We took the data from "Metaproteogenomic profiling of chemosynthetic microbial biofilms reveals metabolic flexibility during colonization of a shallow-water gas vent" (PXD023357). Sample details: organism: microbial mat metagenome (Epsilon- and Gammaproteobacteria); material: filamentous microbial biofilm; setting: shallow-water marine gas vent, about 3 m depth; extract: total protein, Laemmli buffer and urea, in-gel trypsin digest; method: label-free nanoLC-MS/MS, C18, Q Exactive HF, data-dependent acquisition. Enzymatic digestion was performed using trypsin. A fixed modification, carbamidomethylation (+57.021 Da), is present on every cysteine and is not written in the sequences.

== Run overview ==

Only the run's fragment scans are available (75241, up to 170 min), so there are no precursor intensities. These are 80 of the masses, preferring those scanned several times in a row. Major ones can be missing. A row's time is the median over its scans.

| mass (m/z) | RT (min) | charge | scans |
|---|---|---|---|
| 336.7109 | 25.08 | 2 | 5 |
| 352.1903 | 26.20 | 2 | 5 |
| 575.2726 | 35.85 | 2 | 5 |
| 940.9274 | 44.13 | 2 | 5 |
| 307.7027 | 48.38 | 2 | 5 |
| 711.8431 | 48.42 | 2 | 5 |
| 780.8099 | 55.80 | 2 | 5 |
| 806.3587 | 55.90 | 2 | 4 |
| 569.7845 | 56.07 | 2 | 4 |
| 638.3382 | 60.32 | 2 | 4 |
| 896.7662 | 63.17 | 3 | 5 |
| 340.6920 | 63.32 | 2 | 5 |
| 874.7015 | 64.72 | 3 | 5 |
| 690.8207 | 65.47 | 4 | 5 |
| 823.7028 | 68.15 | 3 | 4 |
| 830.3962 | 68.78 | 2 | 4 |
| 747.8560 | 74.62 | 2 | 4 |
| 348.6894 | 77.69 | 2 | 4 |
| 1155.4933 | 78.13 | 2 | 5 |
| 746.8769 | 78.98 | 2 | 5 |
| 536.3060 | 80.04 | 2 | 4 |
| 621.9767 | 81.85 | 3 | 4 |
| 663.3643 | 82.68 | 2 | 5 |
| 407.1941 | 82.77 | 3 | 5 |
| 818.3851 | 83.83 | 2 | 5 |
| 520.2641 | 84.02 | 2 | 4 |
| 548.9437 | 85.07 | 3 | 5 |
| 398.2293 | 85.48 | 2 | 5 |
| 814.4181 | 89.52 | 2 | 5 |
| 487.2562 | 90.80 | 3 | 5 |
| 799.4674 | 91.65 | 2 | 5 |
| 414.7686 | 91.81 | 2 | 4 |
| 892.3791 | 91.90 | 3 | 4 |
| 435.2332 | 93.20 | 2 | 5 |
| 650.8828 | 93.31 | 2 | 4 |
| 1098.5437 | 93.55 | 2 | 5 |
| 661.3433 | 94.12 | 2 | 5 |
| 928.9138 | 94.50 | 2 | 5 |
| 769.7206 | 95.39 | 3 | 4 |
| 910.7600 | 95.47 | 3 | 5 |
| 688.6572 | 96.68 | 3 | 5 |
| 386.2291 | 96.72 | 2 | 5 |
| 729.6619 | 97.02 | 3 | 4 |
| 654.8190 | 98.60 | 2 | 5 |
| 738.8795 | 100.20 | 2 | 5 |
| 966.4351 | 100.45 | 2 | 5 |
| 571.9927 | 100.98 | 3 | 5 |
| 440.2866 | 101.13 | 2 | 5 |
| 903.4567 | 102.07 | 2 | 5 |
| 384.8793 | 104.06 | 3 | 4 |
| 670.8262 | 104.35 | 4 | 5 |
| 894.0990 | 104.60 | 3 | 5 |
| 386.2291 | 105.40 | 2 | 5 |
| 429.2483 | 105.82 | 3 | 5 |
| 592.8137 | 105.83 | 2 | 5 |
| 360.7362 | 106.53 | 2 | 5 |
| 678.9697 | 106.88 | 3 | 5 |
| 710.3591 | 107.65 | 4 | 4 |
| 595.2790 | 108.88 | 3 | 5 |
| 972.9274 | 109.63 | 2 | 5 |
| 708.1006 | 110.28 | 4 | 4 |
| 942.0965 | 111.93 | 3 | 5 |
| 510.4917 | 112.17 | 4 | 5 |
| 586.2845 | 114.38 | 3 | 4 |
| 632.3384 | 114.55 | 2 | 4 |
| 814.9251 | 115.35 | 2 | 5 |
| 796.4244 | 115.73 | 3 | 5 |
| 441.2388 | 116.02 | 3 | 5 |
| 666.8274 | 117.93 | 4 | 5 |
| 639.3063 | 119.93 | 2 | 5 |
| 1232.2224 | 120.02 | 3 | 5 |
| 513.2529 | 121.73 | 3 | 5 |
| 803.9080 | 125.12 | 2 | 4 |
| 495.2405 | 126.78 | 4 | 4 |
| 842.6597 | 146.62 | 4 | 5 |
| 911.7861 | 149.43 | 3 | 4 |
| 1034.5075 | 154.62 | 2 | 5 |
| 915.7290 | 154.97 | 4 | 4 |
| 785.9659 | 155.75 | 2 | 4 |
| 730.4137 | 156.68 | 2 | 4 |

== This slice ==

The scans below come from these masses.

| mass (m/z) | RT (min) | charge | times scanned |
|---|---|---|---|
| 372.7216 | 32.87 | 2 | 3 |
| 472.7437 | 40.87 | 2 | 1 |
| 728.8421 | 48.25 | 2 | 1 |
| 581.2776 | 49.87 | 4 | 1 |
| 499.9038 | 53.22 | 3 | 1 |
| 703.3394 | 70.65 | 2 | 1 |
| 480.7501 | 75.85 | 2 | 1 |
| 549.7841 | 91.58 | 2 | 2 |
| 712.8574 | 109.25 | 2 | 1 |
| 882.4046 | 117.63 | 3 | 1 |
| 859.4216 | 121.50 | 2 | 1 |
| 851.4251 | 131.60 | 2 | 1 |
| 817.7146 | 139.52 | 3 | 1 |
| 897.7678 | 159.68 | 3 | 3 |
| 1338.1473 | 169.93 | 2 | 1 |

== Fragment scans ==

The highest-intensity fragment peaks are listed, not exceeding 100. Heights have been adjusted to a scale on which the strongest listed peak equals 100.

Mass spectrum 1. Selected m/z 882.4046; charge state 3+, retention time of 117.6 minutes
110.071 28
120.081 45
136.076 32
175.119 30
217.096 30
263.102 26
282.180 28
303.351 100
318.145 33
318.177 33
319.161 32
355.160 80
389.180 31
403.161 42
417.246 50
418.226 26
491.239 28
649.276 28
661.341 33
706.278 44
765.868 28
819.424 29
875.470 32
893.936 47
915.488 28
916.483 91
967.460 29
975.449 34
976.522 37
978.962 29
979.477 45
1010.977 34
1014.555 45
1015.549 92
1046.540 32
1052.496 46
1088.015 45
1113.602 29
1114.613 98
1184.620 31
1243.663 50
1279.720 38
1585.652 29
Annotated peaks: y1 +R at 175.12; y4 +AMN at 491.24; y6 +AV at 661.34; y8 +TL at 875.47; y9 +T at 976.52; y10 +H at 1113.60; y11 +A at 1184.62; y17++ at 893.94; y18++ +M(ox) at 967.46; y19++ +S at 1010.98; b2-H2O at 217.10; b3-H2O at 318.15; b4-H2O at 389.18; imm H at 110.07; imm F at 120.08
Top candidate: FSTAAM(ox)SM(ox)GSISEEAHTTLAVAMNR, probable

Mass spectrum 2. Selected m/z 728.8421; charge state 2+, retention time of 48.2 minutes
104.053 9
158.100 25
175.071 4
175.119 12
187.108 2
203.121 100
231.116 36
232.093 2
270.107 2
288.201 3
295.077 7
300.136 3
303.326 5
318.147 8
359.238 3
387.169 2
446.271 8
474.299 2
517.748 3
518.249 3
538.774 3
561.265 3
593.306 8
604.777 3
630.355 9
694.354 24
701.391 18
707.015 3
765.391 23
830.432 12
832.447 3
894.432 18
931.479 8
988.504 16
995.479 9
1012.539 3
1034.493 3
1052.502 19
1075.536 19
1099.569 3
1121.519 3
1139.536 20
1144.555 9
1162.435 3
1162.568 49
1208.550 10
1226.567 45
Annotated peaks: y1 +R at 175.12; y2 +I at 288.20; y3 +A at 359.24; y4 +S at 446.27; y5 +M(ox) at 593.31; y6 +T at 694.35; y7 +A at 765.39; y8 +E at 894.43; y9 +T at 995.48; y10 +G at 1052.50; y11 +S at 1139.54; y12 +S at 1226.57; b2 +MV at 231.12; b3 +S at 318.15; y6-CH4SO at 630.36; y7-CH4SO at 701.39; y8-CH4SO at 830.43; y9-CH4SO at 931.48; y10-CH4SO at 988.50; y10-H2O at 1034.49; y10-H2O++ at 517.75; y11-CH4SO at 1075.54; y11-H2O at 1121.52; y11-H2O++ at 561.27; y12-CH4SO at 1162.57; y12-H2O at 1208.55; y12-H2O++ at 604.78; b3-H2O at 300.14; b4-H2O at 387.17; a2 at 203.12; SS internal at 175.07; VS internal at 187.11; SSG internal at 232.09; imm M at 104.05; y10-H2O++ iso1 at 518.25
Top candidate: MVSSGTEATM(ox)SAIR, uncertain / MVSSGTEATM(ox)SALR, uncertain
The sequence fits with Ile and with Leu.

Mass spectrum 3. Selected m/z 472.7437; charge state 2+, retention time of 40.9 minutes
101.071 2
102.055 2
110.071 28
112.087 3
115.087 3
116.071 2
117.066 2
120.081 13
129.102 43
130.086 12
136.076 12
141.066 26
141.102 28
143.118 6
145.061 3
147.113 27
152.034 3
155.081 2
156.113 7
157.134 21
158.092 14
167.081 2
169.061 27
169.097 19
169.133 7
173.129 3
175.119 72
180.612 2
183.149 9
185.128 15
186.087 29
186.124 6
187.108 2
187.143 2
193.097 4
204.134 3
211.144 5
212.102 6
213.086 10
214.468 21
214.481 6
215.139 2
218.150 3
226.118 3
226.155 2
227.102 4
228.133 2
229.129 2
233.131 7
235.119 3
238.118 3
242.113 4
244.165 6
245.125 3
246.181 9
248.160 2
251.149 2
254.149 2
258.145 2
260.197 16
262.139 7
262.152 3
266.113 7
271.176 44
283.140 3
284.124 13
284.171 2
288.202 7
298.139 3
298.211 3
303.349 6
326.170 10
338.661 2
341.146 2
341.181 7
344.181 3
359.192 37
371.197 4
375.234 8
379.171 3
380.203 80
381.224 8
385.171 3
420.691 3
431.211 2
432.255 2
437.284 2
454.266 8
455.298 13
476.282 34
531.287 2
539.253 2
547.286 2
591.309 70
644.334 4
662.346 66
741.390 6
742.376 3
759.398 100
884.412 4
Annotated peaks: y1 +R at 175.12; y2 +S at 262.15; y3 +L at 375.23; y4 +T at 476.28; y6 +GE at 662.35; y7 +P at 759.40; y7++ at 380.20; b2 +AN at 186.09; b3 +P at 283.14; y2-NH3 at 245.13; y6-H2O at 644.33; y7-H2O at 741.39; y7-NH3 at 742.38; y7-H2O++ at 371.20; b2-NH3 at 169.06; b3-NH3 at 266.11; a2 at 158.09; PGE internal at 284.12; ETL-H2O internal at 326.17; ETL internal at 344.18; PGET internal at 385.17; ETLS internal at 431.21; imm E at 102.06; imm R-NH3 at 112.09
Top candidate: ANPGETLSR, probable

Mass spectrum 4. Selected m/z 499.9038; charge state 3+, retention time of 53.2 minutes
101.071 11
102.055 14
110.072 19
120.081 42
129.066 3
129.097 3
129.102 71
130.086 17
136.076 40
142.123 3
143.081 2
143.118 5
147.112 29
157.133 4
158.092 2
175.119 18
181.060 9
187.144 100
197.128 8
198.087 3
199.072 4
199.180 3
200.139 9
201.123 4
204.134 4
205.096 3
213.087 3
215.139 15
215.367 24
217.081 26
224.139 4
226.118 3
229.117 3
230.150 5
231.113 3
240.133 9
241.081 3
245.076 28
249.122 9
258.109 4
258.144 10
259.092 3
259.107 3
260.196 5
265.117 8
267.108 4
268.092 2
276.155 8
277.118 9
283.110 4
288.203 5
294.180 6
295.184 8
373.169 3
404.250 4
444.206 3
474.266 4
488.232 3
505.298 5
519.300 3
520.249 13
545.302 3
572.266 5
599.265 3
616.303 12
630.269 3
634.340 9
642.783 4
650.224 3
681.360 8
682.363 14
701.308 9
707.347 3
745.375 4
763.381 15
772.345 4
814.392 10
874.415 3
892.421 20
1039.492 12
Annotated peaks: y1 +K at 147.11; y2 +E at 276.16; y3 +K at 404.25; y4 +T at 505.30; y5 +E at 634.34; y6 +E at 763.38; y7 +E at 892.42; y8 +F at 1039.49; y8++ at 520.25; b2 +TI at 215.14; y1-H2O at 129.10; y1-NH3 at 130.09; y2-H2O at 258.14; y6-H2O at 745.38; y7-H2O at 874.42; b2-H2O at 197.13; a2 at 187.14; EETK internal at 488.23; imm E at 102.06; imm F at 120.08
Top candidate: TIDEFEEETKEK, secure

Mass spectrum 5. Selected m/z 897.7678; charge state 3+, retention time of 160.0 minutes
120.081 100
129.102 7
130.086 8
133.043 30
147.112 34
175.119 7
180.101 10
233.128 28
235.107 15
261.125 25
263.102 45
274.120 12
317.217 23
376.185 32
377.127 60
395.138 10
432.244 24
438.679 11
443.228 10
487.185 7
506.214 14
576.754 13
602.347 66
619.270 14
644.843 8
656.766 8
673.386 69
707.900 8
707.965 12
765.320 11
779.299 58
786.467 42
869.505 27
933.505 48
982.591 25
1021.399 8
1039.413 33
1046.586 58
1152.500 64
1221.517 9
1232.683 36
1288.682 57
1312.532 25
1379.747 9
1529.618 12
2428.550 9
Annotated peaks: y1 +K at 147.11; y3 +GI at 317.22; y4 +D at 432.24; y6 +GL at 602.35; y7 +A at 673.39; y8 +L at 786.47; y9 +M(ox) at 933.51; y10 +L at 1046.59; y12 +SV at 1232.68; y13 +F at 1379.75; b6 at 619.27; b7 +C at 779.30; b9 +PY at 1039.41; b10 +L at 1152.50; b11 +C at 1312.53; y1-H2O at 129.10; y1-NH3 at 130.09; y9-CH4SO at 869.51; y10-CH4SO at 982.59; b9-H2O at 1021.40; FS internal at 235.11; LM(ox) internal at 261.13; LC internal at 274.12; CFS-H2O internal at 377.13; CFS internal at 395.14; imm F at 120.08; imm C(cam) at 133.04
Top candidate: FPDSTACPYLCFSVLM(ox)LAGLDGIK, probable

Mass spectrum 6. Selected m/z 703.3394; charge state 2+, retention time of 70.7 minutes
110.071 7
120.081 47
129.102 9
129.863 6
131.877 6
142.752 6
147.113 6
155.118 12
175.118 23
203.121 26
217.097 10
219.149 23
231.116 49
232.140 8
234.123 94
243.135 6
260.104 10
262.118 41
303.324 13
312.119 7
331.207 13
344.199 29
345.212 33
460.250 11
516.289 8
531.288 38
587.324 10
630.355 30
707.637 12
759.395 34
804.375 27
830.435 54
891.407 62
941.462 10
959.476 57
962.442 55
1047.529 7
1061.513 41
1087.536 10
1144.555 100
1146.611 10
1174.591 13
Annotated peaks: none
Top candidate: no peptide assigned

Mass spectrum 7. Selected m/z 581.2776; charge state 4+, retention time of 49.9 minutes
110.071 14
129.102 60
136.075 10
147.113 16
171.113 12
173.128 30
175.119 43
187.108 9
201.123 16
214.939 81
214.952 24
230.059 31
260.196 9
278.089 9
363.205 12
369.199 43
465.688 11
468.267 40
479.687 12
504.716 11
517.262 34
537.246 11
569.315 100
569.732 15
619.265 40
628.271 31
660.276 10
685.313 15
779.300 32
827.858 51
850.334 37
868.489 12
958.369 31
Annotated peaks: y1 +R at 175.12; y3 +GH at 369.20; y4 +V at 468.27; y5 +T at 569.32; b8 at 958.37; b8++ at 479.69; b11++ +PTV at 628.27; b15++ at 827.86; b10-H2O++ at 569.73; b11-H2O++ at 619.27; IG internal at 171.11; TV-CO internal at 173.13; TV internal at 201.12; imm H at 110.07
Top candidate: REDM(ox)TDGHPTVIGNDVTVGHR, probable

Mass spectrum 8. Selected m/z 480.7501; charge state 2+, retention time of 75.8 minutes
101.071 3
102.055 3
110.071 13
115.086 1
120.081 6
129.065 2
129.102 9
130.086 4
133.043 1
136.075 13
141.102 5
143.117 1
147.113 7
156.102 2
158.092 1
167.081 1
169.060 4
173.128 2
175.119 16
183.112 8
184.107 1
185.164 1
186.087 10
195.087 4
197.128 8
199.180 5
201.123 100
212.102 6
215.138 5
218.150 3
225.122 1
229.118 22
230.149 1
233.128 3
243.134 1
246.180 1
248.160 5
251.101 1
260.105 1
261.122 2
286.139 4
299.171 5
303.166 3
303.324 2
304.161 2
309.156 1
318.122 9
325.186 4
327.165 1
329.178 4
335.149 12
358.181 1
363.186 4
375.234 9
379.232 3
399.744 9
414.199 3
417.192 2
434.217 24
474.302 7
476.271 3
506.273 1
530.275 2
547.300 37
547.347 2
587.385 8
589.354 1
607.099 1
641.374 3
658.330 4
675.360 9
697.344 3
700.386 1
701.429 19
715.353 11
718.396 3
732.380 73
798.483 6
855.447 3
Annotated peaks: y1 +R at 175.12; y2 +C at 335.15; y3 +V at 434.22; y4 +L at 547.30; y5 +Q at 675.36; y6 +G at 732.38; b2 +DL at 229.12; b3 +G at 286.14; b4 +Q at 414.20; y1-NH3 at 158.09; y2-NH3 at 318.12; y3-NH3 at 417.19; y4-NH3 at 530.28; y5-NH3 at 658.33; y6-NH3 at 715.35; y6-NH3++ at 358.18; a2 at 201.12; GQ internal at 186.09; VC internal at 260.11; LGQ internal at 299.17; imm Q at 101.07; imm C(cam) at 133.04
Top candidate: DLGQLVCR, secure

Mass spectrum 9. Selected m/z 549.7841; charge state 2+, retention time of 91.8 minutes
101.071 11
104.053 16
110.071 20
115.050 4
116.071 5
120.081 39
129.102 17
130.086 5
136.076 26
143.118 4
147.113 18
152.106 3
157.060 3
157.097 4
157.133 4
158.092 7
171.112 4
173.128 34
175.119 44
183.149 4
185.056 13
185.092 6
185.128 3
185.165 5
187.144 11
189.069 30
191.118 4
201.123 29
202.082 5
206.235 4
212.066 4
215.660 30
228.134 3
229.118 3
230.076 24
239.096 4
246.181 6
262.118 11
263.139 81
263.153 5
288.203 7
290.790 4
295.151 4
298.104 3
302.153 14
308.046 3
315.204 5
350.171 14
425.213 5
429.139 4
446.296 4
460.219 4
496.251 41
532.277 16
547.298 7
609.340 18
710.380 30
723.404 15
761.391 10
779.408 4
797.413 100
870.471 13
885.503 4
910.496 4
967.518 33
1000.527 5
Annotated peaks: y1 +R at 175.12; y3 +SY at 425.21; y4 +A at 496.25; y5 +L at 609.34; y6 +T at 710.38; y7 +S at 797.41; y8 +I at 910.50; y9 +G at 967.52; b2 +MG at 189.07; b3 +I at 302.15; b8 at 761.39; y1-NH3 at 158.09; y7-H2O at 779.41; GI-CO internal at 143.12; LA-CO internal at 157.13; GI internal at 171.11; IS-CO internal at 173.13; LA internal at 185.13; IS internal at 201.12; imm M at 104.05; imm Y at 136.08
Top candidate: MGISTLASYR, favoured / MGISTIASYR, outside chance
The sequence fits with Ile and with Leu.

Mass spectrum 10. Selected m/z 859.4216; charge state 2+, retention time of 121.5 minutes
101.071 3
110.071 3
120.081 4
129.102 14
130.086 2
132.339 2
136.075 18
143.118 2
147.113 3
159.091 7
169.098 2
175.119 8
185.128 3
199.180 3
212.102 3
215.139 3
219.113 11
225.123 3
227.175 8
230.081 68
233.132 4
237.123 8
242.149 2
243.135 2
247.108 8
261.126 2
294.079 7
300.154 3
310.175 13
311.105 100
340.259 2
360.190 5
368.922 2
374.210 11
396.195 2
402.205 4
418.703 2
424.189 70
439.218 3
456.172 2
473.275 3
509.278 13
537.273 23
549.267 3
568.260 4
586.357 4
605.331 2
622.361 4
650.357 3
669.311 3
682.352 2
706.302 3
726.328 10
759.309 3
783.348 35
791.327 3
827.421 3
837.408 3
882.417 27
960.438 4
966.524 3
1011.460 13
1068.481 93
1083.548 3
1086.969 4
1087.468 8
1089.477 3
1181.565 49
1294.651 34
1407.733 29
Annotated peaks: y1 +K at 147.11; y2 +Y at 310.18; y3 +E at 439.22; y4 +E at 568.26; y5 +T at 669.31; y6 +G at 726.33; y7 +G at 783.35; y8 +V at 882.42; y9 +E at 1011.46; y10 +G at 1068.48; y11 +L at 1181.57; y12 +L at 1294.65; y13 +I at 1407.73; b2 +YM(ox) at 311.11; b3 +I at 424.19; b4 +L at 537.27; b5 +L at 650.36; y1-H2O at 129.10; y1-NH3 at 130.09; b2-CH4SO at 247.11; b3-CH4SO at 360.19; b4-CH4SO at 473.28; b5-CH4SO at 586.36; a3 at 396.20; a4 at 509.28; a5 at 622.36; precursor-CH4SO++ at 827.42; IL-CO internal at 199.18; IL internal at 227.18; M(ox)I-CO internal at 233.13; M(ox)I internal at 261.13; LGE internal at 300.15; ILL internal at 340.26; M(ox)IL internal at 374.21; imm Y at 136.08
Top candidate: YM(ox)ILLGEVGGTEEYK, uncertain / YM(ox)LLLGEVGGTEEYK, uncertain
The sequence fits with Ile and with Leu.

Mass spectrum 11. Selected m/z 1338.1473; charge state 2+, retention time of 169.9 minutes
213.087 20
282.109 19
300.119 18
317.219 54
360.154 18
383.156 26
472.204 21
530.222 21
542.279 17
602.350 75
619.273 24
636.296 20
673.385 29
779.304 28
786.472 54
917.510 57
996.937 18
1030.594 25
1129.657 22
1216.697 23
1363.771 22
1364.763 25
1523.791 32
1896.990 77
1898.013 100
Against scan 5, this peptide measures about 16.00 Da lighter. Shared peaks include scan 5's b6, b7, y3, y6, y7 and y8. Moved by the same mass: scan 5's y9 to 917.51, y10 to 1030.59, y12 to 1216.70, y13 to 1363.77.
Annotated peaks: y3 +GIK at 317.22; y6 +GLD at 602.35; y7 +A at 673.39; y8 +L at 786.47; y9 +M at 917.51; y10 +L at 1030.59; y11 +V at 1129.66; y12 +S at 1216.70; y13 +F at 1363.77; y14 +C at 1523.79; y17 +PYL at 1896.99; b3 +FPD at 360.15; b6 +STA at 619.27; b7 +C at 779.30; b5-H2O at 530.22; PD internal at 213.09; PDS-H2O internal at 282.11; PDS internal at 300.12; PDSTA internal at 472.20; y13 iso1 at 1364.76
Top candidate: FPDSTACPYLCFSVLMLAGLDGIK, secure

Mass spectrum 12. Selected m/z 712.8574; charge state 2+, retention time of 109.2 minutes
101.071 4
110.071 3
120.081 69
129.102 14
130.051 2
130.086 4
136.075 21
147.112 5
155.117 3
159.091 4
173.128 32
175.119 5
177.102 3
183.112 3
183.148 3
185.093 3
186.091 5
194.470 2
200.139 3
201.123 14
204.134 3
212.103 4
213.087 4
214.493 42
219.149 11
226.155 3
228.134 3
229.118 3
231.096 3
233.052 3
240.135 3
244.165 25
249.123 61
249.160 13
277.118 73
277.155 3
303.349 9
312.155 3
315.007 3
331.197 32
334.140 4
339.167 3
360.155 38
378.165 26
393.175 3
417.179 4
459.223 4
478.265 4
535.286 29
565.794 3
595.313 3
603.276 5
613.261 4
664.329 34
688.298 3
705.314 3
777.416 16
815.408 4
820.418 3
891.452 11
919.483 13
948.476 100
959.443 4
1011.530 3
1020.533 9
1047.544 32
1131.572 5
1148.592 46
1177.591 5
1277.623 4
Annotated peaks: y1 +K at 147.11; y2 +P at 244.17; y3 +S at 331.20; y4 +F at 478.27; y5 +G at 535.29; y6 +E at 664.33; y7 +I at 777.42; y8 +N at 891.45; y9 +G at 948.48; y10 +V at 1047.54; y11 +T at 1148.59; b2 +FE at 277.12; b3 +T at 378.17; y1-H2O at 129.10; y1-NH3 at 130.09; y2-H2O at 226.16; y11-NH3 at 1131.57; y11-H2O++ at 565.79; b3-H2O at 360.16; b4-H2O at 459.22; a2 at 249.12; TV-CO internal at 173.13; TV-H2O internal at 183.11; SP internal at 185.09; NI-CO internal at 200.14; TV internal at 201.12; ET-H2O internal at 213.09; NI internal at 228.13; ET internal at 231.10; EGF internal at 334.14; imm F at 120.08
Top candidate: FETVGNIEGFSPK, secure

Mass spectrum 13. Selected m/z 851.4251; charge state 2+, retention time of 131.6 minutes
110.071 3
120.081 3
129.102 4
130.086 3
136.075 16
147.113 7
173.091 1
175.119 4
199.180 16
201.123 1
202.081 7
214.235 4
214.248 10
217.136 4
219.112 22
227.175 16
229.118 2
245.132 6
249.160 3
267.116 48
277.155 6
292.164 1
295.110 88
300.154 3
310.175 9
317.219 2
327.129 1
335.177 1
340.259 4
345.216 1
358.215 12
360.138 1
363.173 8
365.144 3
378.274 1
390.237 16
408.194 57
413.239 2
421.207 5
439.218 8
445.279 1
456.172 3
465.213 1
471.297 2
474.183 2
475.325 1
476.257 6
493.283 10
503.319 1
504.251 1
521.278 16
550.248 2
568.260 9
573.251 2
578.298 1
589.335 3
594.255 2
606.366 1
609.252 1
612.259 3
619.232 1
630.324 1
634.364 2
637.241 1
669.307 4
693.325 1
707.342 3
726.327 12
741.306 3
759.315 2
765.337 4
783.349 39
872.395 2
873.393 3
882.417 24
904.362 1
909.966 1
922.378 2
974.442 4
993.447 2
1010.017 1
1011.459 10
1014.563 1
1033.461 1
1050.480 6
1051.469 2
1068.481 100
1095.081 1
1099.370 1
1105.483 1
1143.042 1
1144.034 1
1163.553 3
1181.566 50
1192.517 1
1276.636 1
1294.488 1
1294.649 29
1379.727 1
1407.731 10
Annotated peaks: y1 +K at 147.11; y2 +Y at 310.18; y3 +E at 439.22; y4 +E at 568.26; y5 +T at 669.31; y6 +G at 726.33; y7 +G at 783.35; y8 +V at 882.42; y9 +E at 1011.46; y10 +G at 1068.48; y11 +L at 1181.57; y12 +L at 1294.65; y13 +I at 1407.73; b2 +YM at 295.11; b3 +I at 408.19; b4 +L at 521.28; b5 +L at 634.36; y1-H2O at 129.10; y1-NH3 at 130.09; y2-H2O at 292.16; y3-H2O at 421.21; y4-H2O at 550.25; y7-H2O at 765.34; y9-H2O at 993.45; y10-H2O at 1050.48; y11-H2O at 1163.55; y12-H2O at 1276.64; a2 at 267.12; a4 at 493.28; a5 at 606.37; IL-CO internal at 199.18; EV-CO internal at 201.12; MI-CO internal at 217.14; IL internal at 227.18; EV internal at 229.12; MI internal at 245.13; LGE internal at 300.15; ILL internal at 340.26; MIL internal at 358.22; TEE internal at 360.14; LLGE internal at 413.24; MILL internal at 471.30; imm Y at 136.08
Top candidate: YMILLGEVGGTEEYK, uncertain / YMLLLGEVGGTEEYK, uncertain
The sequence fits with Ile and with Leu.

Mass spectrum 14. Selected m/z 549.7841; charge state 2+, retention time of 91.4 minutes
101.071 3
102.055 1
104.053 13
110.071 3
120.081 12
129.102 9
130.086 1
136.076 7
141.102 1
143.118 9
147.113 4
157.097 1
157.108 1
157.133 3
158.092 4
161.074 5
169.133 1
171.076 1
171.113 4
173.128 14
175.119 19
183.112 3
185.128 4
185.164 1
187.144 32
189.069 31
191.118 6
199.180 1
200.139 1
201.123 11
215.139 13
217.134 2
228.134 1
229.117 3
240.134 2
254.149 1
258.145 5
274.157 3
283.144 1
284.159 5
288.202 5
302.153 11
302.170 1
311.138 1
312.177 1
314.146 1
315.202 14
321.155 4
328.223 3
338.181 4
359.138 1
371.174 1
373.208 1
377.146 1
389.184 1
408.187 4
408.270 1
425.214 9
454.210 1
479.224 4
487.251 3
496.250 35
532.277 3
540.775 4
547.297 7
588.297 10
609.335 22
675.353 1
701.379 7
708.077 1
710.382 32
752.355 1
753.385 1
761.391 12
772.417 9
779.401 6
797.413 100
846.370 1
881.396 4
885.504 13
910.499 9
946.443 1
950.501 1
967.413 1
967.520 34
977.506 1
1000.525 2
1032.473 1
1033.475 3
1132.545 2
Annotated peaks: y1 +R at 175.12; y2 +Y at 338.18; y3 +S at 425.21; y4 +A at 496.25; y5 +L at 609.34; y6 +T at 710.38; y7 +S at 797.41; y8 +I at 910.50; y9 +G at 967.52; b2 +MG at 189.07; b3 +I at 302.15; b4 +S at 389.18; b8 at 761.39; y1-H2O at 157.11; y1-NH3 at 158.09; y2-NH3 at 321.16; y3-NH3 at 408.19; y4-NH3 at 479.22; y7-H2O at 779.40; y9-NH3 at 950.50; b4-H2O at 371.17; a2 at 161.07; a3 at 274.16; precursor-H2O++ at 540.78; GI-CO internal at 143.12; LA-CO internal at 157.13; GI internal at 171.11; IS-CO internal at 173.13; IS-H2O internal at 183.11; LA internal at 185.13; TL-CO internal at 187.14; IS internal at 201.12; TL internal at 215.14; GIS-H2O internal at 240.13; GIS internal at 258.15; IST-H2O internal at 284.16; IST internal at 302.17; STLA internal at 373.21; imm M at 104.05; imm Y at 136.08
Top candidate: MGISTLASYR, favoured / MGISTIASYR, outside chance
The sequence fits with Ile and with Leu.

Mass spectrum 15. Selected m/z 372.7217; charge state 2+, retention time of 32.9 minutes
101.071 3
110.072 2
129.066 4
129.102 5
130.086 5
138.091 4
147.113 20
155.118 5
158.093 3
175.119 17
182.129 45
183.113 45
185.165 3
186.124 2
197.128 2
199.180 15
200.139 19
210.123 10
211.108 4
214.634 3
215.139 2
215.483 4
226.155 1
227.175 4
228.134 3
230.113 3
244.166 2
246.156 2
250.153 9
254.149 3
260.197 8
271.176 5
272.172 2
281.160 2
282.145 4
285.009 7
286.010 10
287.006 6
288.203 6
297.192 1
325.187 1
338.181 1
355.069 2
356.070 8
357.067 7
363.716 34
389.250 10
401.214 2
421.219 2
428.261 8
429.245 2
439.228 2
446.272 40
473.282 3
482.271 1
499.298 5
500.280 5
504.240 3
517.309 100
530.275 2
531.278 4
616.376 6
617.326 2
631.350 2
Annotated peaks: y1 +R at 175.12; y2 +L at 288.20; y3 +T at 389.25; y4 +G at 446.27; y5 +A at 517.31; y6 +V at 616.38; b2 +QV at 228.13; y1-NH3 at 158.09; y4-H2O at 428.26; y4-NH3 at 429.25; y4-H2O++ at 214.63; y5-H2O at 499.30; y5-NH3 at 500.28; y5-H2O++ at 250.15; b2-H2O at 210.12; b2-NH3 at 211.11; b3-H2O at 281.16; b3-NH3 at 282.15; b4-H2O at 338.18; b5-H2O at 439.23; a1 at 101.07; a2 at 200.14; a3 at 271.18; precursor-H2O++ at 363.72; AG internal at 129.07; TL-H2O internal at 197.13; TL internal at 215.14; AGT internal at 230.11
Top candidate: QVAGTLR, secure

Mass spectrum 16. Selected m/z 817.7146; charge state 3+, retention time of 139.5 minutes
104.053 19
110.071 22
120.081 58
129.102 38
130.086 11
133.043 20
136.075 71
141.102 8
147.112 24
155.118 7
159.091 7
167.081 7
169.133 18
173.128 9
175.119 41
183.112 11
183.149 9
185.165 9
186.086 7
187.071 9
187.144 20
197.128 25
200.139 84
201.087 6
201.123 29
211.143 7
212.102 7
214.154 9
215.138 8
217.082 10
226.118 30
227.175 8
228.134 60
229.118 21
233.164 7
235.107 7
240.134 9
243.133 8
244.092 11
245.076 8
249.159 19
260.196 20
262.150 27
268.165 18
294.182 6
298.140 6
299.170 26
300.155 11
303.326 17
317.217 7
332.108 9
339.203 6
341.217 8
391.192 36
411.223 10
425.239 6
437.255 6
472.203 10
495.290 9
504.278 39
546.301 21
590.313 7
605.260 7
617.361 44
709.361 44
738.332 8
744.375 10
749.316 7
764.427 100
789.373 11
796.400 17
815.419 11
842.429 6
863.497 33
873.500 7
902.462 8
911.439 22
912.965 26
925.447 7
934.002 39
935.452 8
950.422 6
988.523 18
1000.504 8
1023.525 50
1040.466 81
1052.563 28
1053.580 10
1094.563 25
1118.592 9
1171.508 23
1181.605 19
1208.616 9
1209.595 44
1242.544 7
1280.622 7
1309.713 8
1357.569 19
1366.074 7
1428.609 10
Annotated peaks: y1 +R at 175.12; y2 +S at 262.15; y3 +E at 391.19; y4 +L at 504.28; y5 +L at 617.36; y6 +F at 764.43; y7 +V at 863.50; y8 +C at 1023.53; y9 +A at 1094.56; y10 +D at 1209.60; y11 +A at 1280.62; b4 at 546.30; b5 +Y at 709.36; b6 +S at 796.40; b7 +E at 925.45; b8 +D at 1040.47; b9 +M at 1171.51; b10 +A at 1242.54; b11 +D at 1357.57; b12 +A at 1428.61; AD internal at 187.07; LE-CO internal at 215.14; SE internal at 217.08; LL internal at 227.18; LE internal at 243.13; ED internal at 245.08; SED internal at 332.11; imm M at 104.05; imm F at 120.08; imm C(cam) at 133.04; imm Y at 136.08
Top candidate: REFLYSEDMADACVFLLESR, secure

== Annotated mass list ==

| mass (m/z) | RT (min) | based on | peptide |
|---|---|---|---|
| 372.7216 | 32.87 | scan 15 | QVAGTLR |
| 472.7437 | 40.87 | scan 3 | ANPGETLSR |
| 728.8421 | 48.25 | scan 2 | MVSSGTEATM(ox)SAIR (I or L uncertain) |
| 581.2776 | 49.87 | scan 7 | REDM(ox)TDGHPTVIGNDVTVGHR |
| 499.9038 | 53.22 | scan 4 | TIDEFEEETKEK |
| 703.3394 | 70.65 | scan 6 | unknown |
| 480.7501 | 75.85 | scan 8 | DLGQLVCR |
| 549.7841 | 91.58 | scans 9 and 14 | MGISTLASYR (I or L uncertain) |
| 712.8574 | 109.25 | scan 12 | FETVGNIEGFSPK |
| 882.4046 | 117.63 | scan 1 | FSTAAM(ox)SM(ox)GSISEEAHTTLAVAMNR |
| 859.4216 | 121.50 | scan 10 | YM(ox)ILLGEVGGTEEYK (I or L uncertain) |
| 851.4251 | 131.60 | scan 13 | YMILLGEVGGTEEYK (I or L uncertain) |
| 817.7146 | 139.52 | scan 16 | REFLYSEDMADACVFLLESR |
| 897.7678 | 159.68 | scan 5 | FPDSTACPYLCFSVLM(ox)LAGLDGIK |
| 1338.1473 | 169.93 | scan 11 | FPDSTACPYLCFSVLMLAGLDGIK |